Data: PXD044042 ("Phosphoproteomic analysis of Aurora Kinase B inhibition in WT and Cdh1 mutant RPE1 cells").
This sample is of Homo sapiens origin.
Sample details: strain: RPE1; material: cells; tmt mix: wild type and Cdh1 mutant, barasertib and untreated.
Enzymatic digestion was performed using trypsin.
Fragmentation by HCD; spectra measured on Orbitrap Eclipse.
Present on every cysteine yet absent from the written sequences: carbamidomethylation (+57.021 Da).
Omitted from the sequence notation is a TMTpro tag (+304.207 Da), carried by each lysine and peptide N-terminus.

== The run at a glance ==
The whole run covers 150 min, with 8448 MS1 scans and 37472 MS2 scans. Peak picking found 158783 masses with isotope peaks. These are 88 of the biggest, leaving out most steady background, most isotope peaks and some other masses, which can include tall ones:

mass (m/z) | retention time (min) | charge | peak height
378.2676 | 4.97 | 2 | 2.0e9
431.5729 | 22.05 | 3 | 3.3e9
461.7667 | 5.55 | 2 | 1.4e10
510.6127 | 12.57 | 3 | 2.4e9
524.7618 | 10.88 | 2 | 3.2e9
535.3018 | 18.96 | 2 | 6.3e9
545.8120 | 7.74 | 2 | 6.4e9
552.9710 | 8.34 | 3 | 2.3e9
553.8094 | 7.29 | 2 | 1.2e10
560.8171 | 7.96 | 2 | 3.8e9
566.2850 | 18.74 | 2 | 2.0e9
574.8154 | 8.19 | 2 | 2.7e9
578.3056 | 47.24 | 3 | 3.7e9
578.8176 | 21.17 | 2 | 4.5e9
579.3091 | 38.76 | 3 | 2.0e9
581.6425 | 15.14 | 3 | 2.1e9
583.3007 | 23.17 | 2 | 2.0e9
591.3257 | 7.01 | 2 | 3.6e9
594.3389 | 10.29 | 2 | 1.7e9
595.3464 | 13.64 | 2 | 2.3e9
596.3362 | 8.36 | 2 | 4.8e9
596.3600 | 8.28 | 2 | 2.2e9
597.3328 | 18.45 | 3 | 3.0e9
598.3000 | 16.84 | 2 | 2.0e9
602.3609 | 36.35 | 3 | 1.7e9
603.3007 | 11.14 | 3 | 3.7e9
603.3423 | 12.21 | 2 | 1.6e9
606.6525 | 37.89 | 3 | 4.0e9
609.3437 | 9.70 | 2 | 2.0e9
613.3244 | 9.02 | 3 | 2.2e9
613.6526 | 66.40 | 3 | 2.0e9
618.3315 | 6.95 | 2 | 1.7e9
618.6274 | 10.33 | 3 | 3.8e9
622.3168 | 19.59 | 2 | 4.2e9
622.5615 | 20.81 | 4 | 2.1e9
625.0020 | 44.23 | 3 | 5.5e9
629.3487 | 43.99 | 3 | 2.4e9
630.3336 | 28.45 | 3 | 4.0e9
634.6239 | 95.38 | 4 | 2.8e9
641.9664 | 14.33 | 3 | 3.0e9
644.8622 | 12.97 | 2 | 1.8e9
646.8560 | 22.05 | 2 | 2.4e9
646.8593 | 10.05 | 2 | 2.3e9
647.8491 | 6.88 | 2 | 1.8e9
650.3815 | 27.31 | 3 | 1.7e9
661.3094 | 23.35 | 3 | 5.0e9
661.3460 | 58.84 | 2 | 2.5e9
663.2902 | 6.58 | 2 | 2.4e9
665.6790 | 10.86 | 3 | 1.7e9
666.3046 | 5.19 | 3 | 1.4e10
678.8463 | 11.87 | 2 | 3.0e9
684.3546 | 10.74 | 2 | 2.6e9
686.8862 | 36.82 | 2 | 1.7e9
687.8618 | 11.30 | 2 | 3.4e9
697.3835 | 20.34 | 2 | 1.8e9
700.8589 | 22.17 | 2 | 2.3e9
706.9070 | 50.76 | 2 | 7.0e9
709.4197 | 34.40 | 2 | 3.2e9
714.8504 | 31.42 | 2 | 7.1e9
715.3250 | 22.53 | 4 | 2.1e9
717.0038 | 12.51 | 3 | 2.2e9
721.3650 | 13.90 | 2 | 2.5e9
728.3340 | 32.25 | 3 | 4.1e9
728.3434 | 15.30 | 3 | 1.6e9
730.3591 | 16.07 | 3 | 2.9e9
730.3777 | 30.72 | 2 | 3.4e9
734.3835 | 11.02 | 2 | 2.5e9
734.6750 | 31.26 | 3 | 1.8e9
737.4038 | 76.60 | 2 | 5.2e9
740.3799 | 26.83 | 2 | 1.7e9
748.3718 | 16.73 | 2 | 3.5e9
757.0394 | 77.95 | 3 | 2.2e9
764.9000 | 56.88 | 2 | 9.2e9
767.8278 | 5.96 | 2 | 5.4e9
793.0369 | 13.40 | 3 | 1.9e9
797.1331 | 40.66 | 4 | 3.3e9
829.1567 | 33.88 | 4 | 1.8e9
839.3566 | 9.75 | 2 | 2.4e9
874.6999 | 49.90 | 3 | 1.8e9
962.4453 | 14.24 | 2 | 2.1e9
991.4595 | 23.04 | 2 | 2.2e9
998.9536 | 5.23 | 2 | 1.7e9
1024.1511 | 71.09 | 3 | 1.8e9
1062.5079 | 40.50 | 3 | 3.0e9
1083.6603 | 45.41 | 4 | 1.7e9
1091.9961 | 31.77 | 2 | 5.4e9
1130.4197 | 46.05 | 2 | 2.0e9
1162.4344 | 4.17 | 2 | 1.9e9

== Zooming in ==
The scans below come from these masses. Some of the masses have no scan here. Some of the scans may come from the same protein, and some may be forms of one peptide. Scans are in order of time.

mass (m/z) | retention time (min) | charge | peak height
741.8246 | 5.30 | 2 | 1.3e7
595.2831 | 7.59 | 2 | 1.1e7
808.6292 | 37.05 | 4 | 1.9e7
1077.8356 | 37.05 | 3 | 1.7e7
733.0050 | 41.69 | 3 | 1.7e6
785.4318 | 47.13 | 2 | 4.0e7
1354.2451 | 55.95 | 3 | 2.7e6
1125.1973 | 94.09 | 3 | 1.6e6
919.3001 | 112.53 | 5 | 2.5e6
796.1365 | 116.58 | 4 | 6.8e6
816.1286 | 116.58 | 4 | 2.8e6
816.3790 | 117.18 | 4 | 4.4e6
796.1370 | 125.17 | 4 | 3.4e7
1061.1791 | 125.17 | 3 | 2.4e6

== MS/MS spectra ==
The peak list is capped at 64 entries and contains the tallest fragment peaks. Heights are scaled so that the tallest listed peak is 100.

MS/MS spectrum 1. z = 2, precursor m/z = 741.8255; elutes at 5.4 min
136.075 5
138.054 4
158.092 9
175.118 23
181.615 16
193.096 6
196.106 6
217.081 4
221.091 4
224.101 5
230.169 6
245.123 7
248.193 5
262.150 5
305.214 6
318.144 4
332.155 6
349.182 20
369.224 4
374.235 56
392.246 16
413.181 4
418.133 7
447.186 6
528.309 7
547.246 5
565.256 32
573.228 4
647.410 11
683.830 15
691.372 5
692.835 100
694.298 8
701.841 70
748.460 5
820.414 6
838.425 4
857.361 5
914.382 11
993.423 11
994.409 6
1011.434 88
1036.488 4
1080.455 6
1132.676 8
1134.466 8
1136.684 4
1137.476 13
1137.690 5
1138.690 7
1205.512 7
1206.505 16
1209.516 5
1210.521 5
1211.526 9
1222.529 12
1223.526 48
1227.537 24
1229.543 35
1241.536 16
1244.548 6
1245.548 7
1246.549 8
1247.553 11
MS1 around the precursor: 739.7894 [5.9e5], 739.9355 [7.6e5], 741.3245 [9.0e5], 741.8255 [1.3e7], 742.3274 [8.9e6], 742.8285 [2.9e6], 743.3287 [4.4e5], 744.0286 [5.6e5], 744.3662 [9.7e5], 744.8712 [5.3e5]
Fragment matches:
mz,ion
175.118,y1+
262.150,y2+
349.182,y3+
565.256,y5+
694.298,y6+
857.361,y7+
914.382,y8+
1011.434,y9+
1134.466,b7+
158.092,y1-NH3+
245.123,y2-NH3+
332.155,y3-NH3+
547.246,y5-H2O+
993.423,y9-H2O+
994.409,y9-NH3+
528.309,b3-H3PO4+
691.372,b4-H3PO4+
820.414,b5-H3PO4+
1036.488,b7-H3PO4+
692.835,parent-H3PO4++
193.096,internal GY-CO
217.081,internal ES
221.091,internal GY
318.144,internal PGY
447.186,internal PGYE
136.075,imm Y
305.214,tag ion
Call: S[Phospho]PGYESESSR
Certainty: almost certain, 99%

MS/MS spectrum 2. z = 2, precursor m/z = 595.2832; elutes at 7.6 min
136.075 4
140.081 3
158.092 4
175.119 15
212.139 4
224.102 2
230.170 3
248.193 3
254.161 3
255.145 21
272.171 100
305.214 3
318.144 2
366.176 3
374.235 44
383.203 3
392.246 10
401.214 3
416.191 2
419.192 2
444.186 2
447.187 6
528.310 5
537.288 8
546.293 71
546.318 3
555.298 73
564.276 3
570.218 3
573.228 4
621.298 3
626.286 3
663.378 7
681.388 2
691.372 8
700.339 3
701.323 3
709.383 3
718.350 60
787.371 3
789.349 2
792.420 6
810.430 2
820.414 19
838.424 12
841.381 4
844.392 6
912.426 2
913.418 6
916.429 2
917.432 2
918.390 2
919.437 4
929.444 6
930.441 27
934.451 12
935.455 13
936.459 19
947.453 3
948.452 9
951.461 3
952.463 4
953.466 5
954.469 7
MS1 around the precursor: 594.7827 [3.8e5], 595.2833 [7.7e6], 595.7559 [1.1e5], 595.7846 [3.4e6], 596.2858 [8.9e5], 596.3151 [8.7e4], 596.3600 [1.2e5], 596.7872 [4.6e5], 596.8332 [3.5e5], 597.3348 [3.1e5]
Fragment matches:
mz,ion
175.119,y1+
272.171,y2+
401.214,y3+
564.276,y4+
621.298,y5+
718.350,y6+
626.286,b3+
789.349,b4+
918.390,b5+
158.092,y1-NH3+
254.161,y2-H2O+
255.145,y2-NH3+
383.203,y3-H2O+
700.339,y6-H2O+
701.323,y6-NH3+
528.310,b3-H3PO4+
691.372,b4-H3PO4+
820.414,b5-H3PO4+
546.293,parent-H3PO4++
318.144,internal PGY
447.187,internal PGYE
136.075,imm Y
305.214,tag ion
Call: S[Phospho]PGYEPR
Certainty: almost certain, 99%

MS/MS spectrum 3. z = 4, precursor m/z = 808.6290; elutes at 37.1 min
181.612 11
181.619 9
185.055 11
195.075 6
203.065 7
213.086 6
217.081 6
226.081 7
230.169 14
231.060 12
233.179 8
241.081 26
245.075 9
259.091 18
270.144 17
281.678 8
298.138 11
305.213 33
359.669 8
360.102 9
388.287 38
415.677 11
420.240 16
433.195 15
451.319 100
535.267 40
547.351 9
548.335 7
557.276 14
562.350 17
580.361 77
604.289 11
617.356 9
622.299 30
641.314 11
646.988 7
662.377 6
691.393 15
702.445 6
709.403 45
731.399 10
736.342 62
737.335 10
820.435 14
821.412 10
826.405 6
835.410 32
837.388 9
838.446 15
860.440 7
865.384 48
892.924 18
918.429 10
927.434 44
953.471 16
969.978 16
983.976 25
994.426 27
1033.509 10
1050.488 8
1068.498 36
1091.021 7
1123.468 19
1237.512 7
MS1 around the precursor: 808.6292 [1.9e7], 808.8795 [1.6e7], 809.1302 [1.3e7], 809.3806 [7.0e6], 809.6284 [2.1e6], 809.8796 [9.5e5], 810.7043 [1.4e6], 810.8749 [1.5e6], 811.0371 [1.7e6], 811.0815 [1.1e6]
Fragment matches:
mz,ion
451.319,y1+
580.361,y2+
709.403,y3+
838.446,y4+
953.471,y5+
1068.498,y6+
420.240,b1+
535.267,b2+
622.299,b3+
736.342,b4+
865.384,b5+
994.426,b6+
1123.468,b7+
1237.512,b8+
835.410,b9++
892.924,b10++
562.350,y2-H2O+
281.678,y2-H2O++
691.393,y3-H2O+
820.435,y4-H2O+
821.412,y4-NH3+
1050.488,y6-H2O+
604.289,b3-H2O+
826.405,b9-H2O++
927.434,b11-H3PO4++
983.976,b12-H3PO4++
1033.509,b13-H3PO4++
1091.021,b14-H3PO4++
837.388,a5+
185.055,internal DS-H2O
203.065,internal DS
217.081,internal DE-CO
231.060,internal DD
241.081,internal EE-H2O
245.075,internal DE
259.091,internal EE
360.102,internal DDE
547.351,internal NK
548.335,internal KD
662.377,internal NKD
305.213,tag ion
Call: DDSNEEENKDS[Phospho]LVDDEEEK
Certainty: almost certain, 99%

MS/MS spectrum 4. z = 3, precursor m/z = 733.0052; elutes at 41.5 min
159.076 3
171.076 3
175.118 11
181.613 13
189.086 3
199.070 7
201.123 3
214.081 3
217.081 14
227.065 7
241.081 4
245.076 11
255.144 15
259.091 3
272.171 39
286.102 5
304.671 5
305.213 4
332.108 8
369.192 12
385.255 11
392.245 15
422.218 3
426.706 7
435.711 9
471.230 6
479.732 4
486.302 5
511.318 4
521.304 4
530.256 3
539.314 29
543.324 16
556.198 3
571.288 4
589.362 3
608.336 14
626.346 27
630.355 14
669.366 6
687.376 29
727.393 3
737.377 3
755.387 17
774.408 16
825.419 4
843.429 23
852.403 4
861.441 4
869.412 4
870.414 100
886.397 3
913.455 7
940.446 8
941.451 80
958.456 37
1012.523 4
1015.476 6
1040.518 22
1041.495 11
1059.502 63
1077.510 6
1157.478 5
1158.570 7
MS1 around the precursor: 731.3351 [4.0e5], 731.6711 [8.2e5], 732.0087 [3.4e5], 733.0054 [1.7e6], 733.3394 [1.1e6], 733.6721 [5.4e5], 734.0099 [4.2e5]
Fragment matches:
mz,ion
175.118,y1+
272.171,y2+
385.255,y3+
486.302,y4+
543.324,y5+
630.355,y6+
687.376,y7+
774.408,y8+
1157.478,y11+
392.245,b1+
539.314,b2+
626.346,b3+
755.387,b4+
870.414,b5+
941.451,b6+
1040.518,b7+
255.144,y2-NH3+
669.366,y7-H2O+
843.429,y9-H3PO4+
422.218,y9-H3PO4++
958.456,y10-H3PO4+
479.732,y10-H3PO4++
1059.502,y11-H3PO4+
530.256,y11-H3PO4++
1158.570,y12-H3PO4+
521.304,b2-H2O+
608.336,b3-H2O+
737.377,b4-H2O+
852.403,b5-H2O+
511.318,a2+
727.393,a4+
913.455,a6+
1012.523,a7+
159.076,internal GT
189.086,internal SE-CO
199.070,internal SE-H2O
201.123,internal VT
217.081,internal SE
227.065,internal ED-H2O
245.076,internal ED
332.108,internal SED
305.213,tag ion
Call: SFSEDAVTDS[Phospho]SGSGTLPR
Certainty: almost certain, 98%

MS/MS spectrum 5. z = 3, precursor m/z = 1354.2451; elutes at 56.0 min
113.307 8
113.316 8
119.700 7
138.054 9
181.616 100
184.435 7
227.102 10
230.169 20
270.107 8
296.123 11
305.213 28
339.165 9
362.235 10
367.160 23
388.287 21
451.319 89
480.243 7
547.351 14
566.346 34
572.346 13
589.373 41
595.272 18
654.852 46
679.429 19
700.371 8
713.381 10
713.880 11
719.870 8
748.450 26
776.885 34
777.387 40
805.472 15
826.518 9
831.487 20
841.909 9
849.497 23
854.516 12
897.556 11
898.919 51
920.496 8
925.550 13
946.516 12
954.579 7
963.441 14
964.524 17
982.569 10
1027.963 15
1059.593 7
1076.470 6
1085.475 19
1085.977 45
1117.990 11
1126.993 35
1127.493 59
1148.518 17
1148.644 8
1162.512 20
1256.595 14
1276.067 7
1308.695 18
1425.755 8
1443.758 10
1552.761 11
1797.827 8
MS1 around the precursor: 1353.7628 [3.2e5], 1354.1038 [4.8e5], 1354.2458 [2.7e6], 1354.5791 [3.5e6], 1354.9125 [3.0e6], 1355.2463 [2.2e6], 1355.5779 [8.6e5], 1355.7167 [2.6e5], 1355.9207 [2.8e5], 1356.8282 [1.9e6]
Fragment matches:
mz,ion
451.319,y1+
566.346,y2+
679.429,y3+
362.235,b1+
589.373,b3+
854.516,b6+
925.550,b7+
982.569,b8+
1308.695,b12+
654.852,b12++
1552.761,b14+
776.885,b14++
898.919,b16++
963.441,b17++
1027.963,b18++
1085.475,b19++
748.450,y4-H3PO4+
849.497,y5-H3PO4+
964.524,y6-H3PO4+
1148.644,y8-H3PO4+
572.346,b3-NH3+
1076.470,b19-H2O++
1126.993,b20-H3PO4++
1162.512,b21-H3PO4++
826.518,a6+
897.556,a7+
954.579,a8+
227.102,internal PE
305.213,tag ion
777.387,b14++ M+1
1085.977,b19++ M+1
1127.493,b20-H3PO4++ M+1
Call: GARPPAAGPGGDEDEDEEDT[Phospho]APES[Phospho]ALDTS[Phospho]LDK
Certainty: highly likely, 95%

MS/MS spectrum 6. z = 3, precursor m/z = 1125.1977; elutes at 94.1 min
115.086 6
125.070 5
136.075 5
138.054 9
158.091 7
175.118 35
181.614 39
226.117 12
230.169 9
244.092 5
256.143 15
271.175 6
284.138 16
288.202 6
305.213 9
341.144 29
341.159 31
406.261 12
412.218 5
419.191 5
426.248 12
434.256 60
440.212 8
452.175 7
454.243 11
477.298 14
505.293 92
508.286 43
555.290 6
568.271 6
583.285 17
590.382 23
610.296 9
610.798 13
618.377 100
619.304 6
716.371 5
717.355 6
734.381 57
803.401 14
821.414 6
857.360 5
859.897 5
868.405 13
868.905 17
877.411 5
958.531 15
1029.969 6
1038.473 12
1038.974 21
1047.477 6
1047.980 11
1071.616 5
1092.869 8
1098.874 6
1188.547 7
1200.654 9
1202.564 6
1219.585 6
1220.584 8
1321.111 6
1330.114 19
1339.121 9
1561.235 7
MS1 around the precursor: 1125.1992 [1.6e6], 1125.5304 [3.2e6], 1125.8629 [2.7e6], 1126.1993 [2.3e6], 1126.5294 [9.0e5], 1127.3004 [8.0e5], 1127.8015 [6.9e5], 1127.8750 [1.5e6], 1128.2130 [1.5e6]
Fragment matches:
mz,ion
175.118,y1+
288.202,y2+
508.286,y4+
734.381,y6+
434.256,b1+
505.293,b2+
618.377,b3+
958.531,b6+
1071.616,b7+
1200.654,b8+
158.091,y1-NH3+
271.175,y2-NH3+
716.371,y6-H2O+
717.355,y6-NH3+
803.401,y7-H3PO4+
1219.585,y10-H3PO4+
610.296,y10-H3PO4++
868.405,y15-H3PO4++
1038.473,y18-H3PO4++
406.261,a1+
477.298,a2+
590.382,a3+
226.117,internal PQ
244.092,internal QD
256.143,internal PW-CO
284.138,internal PW
341.144,internal PQD
341.159,internal PWG
440.212,internal PQDV
454.243,internal LPWG
568.271,internal PQDVQ
583.285,internal PWGLE
136.075,imm Y
305.213,tag ion
868.905,y15-H3PO4++ M+1
1038.974,y18-H3PO4++ M+1
1220.584,y10-H3PO4+ M+1
Call: EALPWGLEPQDVQSSDEMRS[Phospho]PEGYLR
Certainty: more likely than not, 80%
Not ruled out: EALPWGLEPQDVQS[Phospho]SDEMRSPEGYLR [less likely, 10%]; EALPWGLEPQDVQSS[Phospho]DEMRSPEGYLR [less likely, 5%]

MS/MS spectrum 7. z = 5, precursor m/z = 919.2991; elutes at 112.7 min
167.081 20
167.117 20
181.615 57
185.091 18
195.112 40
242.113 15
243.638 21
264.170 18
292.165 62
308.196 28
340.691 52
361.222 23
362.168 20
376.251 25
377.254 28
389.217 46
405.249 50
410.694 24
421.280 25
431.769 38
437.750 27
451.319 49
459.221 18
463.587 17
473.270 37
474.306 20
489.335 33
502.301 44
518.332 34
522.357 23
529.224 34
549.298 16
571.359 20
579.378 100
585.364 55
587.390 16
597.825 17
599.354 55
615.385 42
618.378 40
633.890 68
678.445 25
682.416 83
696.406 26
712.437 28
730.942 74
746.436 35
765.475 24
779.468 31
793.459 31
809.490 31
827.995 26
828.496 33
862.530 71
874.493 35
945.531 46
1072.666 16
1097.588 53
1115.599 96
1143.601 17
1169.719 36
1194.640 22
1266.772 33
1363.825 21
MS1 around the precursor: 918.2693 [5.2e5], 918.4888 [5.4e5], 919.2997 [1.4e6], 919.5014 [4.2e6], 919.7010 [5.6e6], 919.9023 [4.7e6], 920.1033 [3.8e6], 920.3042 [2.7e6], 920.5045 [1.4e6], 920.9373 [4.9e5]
Fragment matches:
mz,ion
451.319,y1+
522.357,y2+
579.378,y3+
678.445,y4+
765.475,y5+
862.530,y6+
431.769,y6++
1072.666,y8+
1169.719,y9+
585.364,y9++
1266.772,y10+
633.890,y10++
1363.825,y11+
682.416,y11++
730.942,y12++
779.468,y13++
827.995,y14++
376.251,b1+
489.335,b2+
618.378,b3+
746.436,b4+
874.493,b5+
945.531,b6+
1115.599,b8-H3PO4+
167.081,internal PS-H2O
167.117,internal PP-CO
185.091,internal PS
195.112,internal PP
242.113,internal PGS
292.165,internal PPP
308.196,internal PPL
389.217,internal PPPP
405.249,internal PPPL
421.280,internal PPLL
502.301,internal PPPPL
518.332,internal PPPLL
529.224,internal PGSSAE
599.354,internal PPPPPL
615.385,internal PPPPLL
828.496,y14++ M+1
Call: ALEQQAST[Phospho]PPPPPPPPLLPGSSAEPPPPPPPPPLPSVGAK
Certainty: about even, 60%
Not ruled out: ALEQQAS[Phospho]TPPPPPPPPLLPGSSAEPPPPPPPPPLPSVGAK [less likely, 25%]

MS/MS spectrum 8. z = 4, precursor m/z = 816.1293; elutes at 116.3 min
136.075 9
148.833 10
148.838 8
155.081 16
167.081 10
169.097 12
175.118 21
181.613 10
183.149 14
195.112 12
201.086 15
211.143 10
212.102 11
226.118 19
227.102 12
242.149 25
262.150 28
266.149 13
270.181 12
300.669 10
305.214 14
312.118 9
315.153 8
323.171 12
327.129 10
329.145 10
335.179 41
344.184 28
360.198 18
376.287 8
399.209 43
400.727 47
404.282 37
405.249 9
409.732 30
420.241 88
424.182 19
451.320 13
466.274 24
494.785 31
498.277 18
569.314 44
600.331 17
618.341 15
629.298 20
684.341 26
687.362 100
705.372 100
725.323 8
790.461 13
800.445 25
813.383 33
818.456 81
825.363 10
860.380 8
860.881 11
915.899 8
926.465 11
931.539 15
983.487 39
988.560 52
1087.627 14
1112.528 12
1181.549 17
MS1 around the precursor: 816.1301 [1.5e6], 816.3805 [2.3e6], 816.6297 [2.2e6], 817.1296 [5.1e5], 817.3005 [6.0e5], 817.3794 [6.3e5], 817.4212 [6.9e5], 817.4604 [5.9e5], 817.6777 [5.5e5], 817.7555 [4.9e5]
Fragment matches:
mz,ion
175.118,y1+
262.150,y2+
399.209,y3+
498.277,y4+
569.314,y5+
684.341,y6+
813.383,y7+
926.465,y8+
983.487,y9+
1112.528,y10+
420.241,b1+
618.341,b3+
705.372,b4+
818.456,b5+
931.539,b6+
988.560,b7+
1087.627,b8+
1181.549,y11-H3PO4+
600.331,b3-H2O+
687.362,b4-H2O+
800.445,b5-H2O+
790.461,a5+
201.086,internal AE
242.149,internal LQ
270.181,internal LGV
329.145,internal QAE
305.214,tag ion
Call: DPTSLLGVLQAEADS[Phospho]TS[Phospho]EGLEDAVHSR
Certainty: about even, 60%
Not ruled out: DPTSLLGVLQAEADST[Phospho]S[Phospho]EGLEDAVHSR [less likely, 35%]

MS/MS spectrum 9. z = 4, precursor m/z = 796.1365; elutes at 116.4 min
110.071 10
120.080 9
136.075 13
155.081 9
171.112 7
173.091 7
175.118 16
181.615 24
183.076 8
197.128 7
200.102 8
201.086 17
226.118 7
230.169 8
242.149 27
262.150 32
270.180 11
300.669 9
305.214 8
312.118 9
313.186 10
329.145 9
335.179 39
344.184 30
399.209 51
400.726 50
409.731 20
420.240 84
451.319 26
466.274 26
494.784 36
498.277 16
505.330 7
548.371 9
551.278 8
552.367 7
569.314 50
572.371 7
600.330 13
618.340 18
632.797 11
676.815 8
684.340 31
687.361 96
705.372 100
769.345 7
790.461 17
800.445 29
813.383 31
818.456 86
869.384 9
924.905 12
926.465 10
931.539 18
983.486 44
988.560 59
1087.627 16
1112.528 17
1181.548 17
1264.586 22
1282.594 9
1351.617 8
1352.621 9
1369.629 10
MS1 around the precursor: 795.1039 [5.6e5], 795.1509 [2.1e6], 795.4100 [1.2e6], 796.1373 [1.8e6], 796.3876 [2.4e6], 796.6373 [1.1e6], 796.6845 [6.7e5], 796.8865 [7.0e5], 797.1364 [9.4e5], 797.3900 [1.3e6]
Fragment matches:
mz,ion
175.118,y1+
262.150,y2+
399.209,y3+
498.277,y4+
569.314,y5+
684.340,y6+
813.383,y7+
926.465,y8+
983.486,y9+
1112.528,y10+
1282.594,y24++
420.240,b1+
618.340,b3+
705.372,b4+
818.456,b5+
931.539,b6+
988.560,b7+
1087.627,b8+
1181.548,y11-H3PO4+
1369.629,y13-H3PO4+
600.330,b3-H2O+
687.361,b4-H2O+
800.445,b5-H2O+
790.461,a5+
171.112,internal LG
173.091,internal AE-CO
183.076,internal AE-H2O
200.102,internal QA
201.086,internal AE
242.149,internal LQ
270.180,internal LGV
313.186,internal LQA
329.145,internal QAE
110.071,imm H
305.214,tag ion
Call: DPTSLLGVLQAEADSTS[Phospho]EGLEDAVHSR
Certainty: highly likely, 85%
Not ruled out: DPTSLLGVLQAEADS[Phospho]TSEGLEDAVHSR [less likely, 10%]; DPTSLLGVLQAEADST[Phospho]SEGLEDAVHSR [less likely, 5%]

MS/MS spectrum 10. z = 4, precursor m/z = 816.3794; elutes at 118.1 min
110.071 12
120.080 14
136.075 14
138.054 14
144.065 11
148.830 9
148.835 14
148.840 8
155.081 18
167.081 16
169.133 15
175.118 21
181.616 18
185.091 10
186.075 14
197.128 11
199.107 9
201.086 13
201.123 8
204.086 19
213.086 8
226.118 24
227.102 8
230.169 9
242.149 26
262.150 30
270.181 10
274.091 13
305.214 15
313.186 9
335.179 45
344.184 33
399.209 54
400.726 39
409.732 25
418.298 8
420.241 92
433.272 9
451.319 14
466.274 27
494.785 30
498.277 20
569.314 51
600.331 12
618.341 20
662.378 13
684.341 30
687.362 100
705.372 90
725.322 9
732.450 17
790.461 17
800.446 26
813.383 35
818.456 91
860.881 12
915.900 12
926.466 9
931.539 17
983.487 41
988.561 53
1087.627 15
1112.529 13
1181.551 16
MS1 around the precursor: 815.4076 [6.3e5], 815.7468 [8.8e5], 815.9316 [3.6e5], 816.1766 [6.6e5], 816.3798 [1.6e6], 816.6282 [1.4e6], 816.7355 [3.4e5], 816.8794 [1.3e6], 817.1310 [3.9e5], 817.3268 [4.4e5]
Fragment matches:
mz,ion
175.118,y1+
262.150,y2+
399.209,y3+
498.277,y4+
569.314,y5+
684.341,y6+
813.383,y7+
926.466,y8+
983.487,y9+
1112.529,y10+
420.241,b1+
618.341,b3+
705.372,b4+
818.456,b5+
931.539,b6+
988.561,b7+
1087.627,b8+
1181.551,y11-H3PO4+
600.331,b3-H2O+
687.362,b4-H2O+
800.446,b5-H2O+
790.461,a5+
199.107,internal PT
201.086,internal AE
201.123,internal SL
242.149,internal LQ
270.181,internal LGV
313.186,internal LQA
110.071,imm H
305.214,tag ion
Call: DPTSLLGVLQAEADS[Phospho]TS[Phospho]EGLEDAVHSR selected as M+1
Certainty: about even, 60%
Not ruled out: DPTSLLGVLQAEADST[Phospho]S[Phospho]EGLEDAVHSR selected as M+1 [less likely, 35%]

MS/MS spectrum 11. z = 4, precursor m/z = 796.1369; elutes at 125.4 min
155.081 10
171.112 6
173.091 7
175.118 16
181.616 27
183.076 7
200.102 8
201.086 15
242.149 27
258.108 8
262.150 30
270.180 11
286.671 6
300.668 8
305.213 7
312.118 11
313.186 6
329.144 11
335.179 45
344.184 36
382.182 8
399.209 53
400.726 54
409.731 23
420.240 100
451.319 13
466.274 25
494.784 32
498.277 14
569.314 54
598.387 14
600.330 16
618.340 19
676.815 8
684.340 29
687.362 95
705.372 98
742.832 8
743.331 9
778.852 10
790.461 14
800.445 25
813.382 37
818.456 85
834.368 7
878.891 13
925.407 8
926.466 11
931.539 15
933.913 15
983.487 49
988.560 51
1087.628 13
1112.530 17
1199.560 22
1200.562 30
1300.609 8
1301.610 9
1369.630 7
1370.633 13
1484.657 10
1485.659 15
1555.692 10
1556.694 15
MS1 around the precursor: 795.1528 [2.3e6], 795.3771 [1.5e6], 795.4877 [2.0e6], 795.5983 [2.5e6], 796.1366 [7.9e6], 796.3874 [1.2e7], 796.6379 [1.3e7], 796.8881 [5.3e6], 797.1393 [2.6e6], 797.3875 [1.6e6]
Same precursor as scan 9, but 9 min later. A modification may sit on another residue here, which would move the fragments between the two sites. The peaks in common include scan 9's y3+, y4+, y5+, y6+, y7+, y8+, y9+ and y10+.
Fragment matches:
mz,ion
175.118,y1+
262.150,y2+
399.209,y3+
498.277,y4+
569.314,y5+
684.340,y6+
813.382,y7+
926.466,y8+
983.487,y9+
1112.530,y10+
1199.560,y11+
1300.609,y12+
420.240,b1+
618.340,b3+
705.372,b4+
818.456,b5+
931.539,b6+
988.560,b7+
1087.628,b8+
382.182,y3-NH3+
1369.630,y13-H3PO4+
1484.657,y14-H3PO4+
742.832,y14-H3PO4++
1555.692,y15-H3PO4+
600.330,b3-H2O+
687.362,b4-H2O+
800.445,b5-H2O+
790.461,a5+
171.112,internal LG
173.091,internal AE-CO
183.076,internal AE-H2O
200.102,internal QA
201.086,internal AE
242.149,internal LQ
270.180,internal LGV
313.186,internal LQA
329.144,internal QAE
305.213,tag ion
743.331,y14-H3PO4++ M+1
1200.562,y11+ M+1
1301.610,y12+ M+1
1485.659,y14-H3PO4+ M+1
1556.694,y15-H3PO4+ M+1
Call: DPTSLLGVLQAEADS[Phospho]TSEGLEDAVHSR
Certainty: highly likely, 90%
Not ruled out: DPTSLLGVLQAEADST[Phospho]SEGLEDAVHSR [less likely, 5%]

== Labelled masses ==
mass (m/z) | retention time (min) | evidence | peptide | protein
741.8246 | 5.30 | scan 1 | S[Phospho]PGYESESSR | ZNF768
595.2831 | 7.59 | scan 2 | S[Phospho]PGYEPR | ZNF768
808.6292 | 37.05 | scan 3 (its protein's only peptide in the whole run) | DDSNEEENKDS[Phospho]LVDDEEEK | TMX4 (rests on one peptide)
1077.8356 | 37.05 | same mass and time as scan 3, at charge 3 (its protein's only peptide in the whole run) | DDSNEEENKDS[Phospho]LVDDEEEK | TMX4 (rests on one peptide)
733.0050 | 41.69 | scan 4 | SFSEDAVTDS[Phospho]SGSGTLPR | INF2
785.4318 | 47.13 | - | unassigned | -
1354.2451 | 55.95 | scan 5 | GARPPAAGPGGDEDEDEEDT[Phospho]APES[Phospho]ALDTS[Phospho]LDK | INF2
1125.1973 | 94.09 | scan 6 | EALPWGLEPQDVQSSDEMRS[Phospho]PEGYLR (site uncertain) | ZNF768
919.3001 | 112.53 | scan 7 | ALEQQAST[Phospho]PPPPPPPPLLPGSSAEPPPPPPPPPLPSVGAK (site uncertain) | INF2
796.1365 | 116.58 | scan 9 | DPTSLLGVLQAEADSTS[Phospho]EGLEDAVHSR (site uncertain) | INF2
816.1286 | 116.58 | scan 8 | DPTSLLGVLQAEADS[Phospho]TS[Phospho]EGLEDAVHSR (site uncertain) | INF2
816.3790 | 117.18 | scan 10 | DPTSLLGVLQAEADS[Phospho]TS[Phospho]EGLEDAVHSR selected as M+1 (site uncertain) | INF2
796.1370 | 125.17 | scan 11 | DPTSLLGVLQAEADS[Phospho]TSEGLEDAVHSR (site uncertain) | INF2
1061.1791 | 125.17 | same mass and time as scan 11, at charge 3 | DPTSLLGVLQAEADS[Phospho]TSEGLEDAVHSR (site uncertain) | INF2

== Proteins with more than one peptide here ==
- Scans 1, 2 and 6: 3 peptides of Zinc finger protein 768 (ZNF768, Q9H5H4). These scans cover residues 4-29, 125-131 and 139-148 of its 540 residues.
- Scans 4, 5, 7, 8, 9, 10 and 11: 4 peptides of Inverted formin-2 (INF2, Q27J81). These scans cover residues 413-452 and 1133-1209 of its 1249 residues.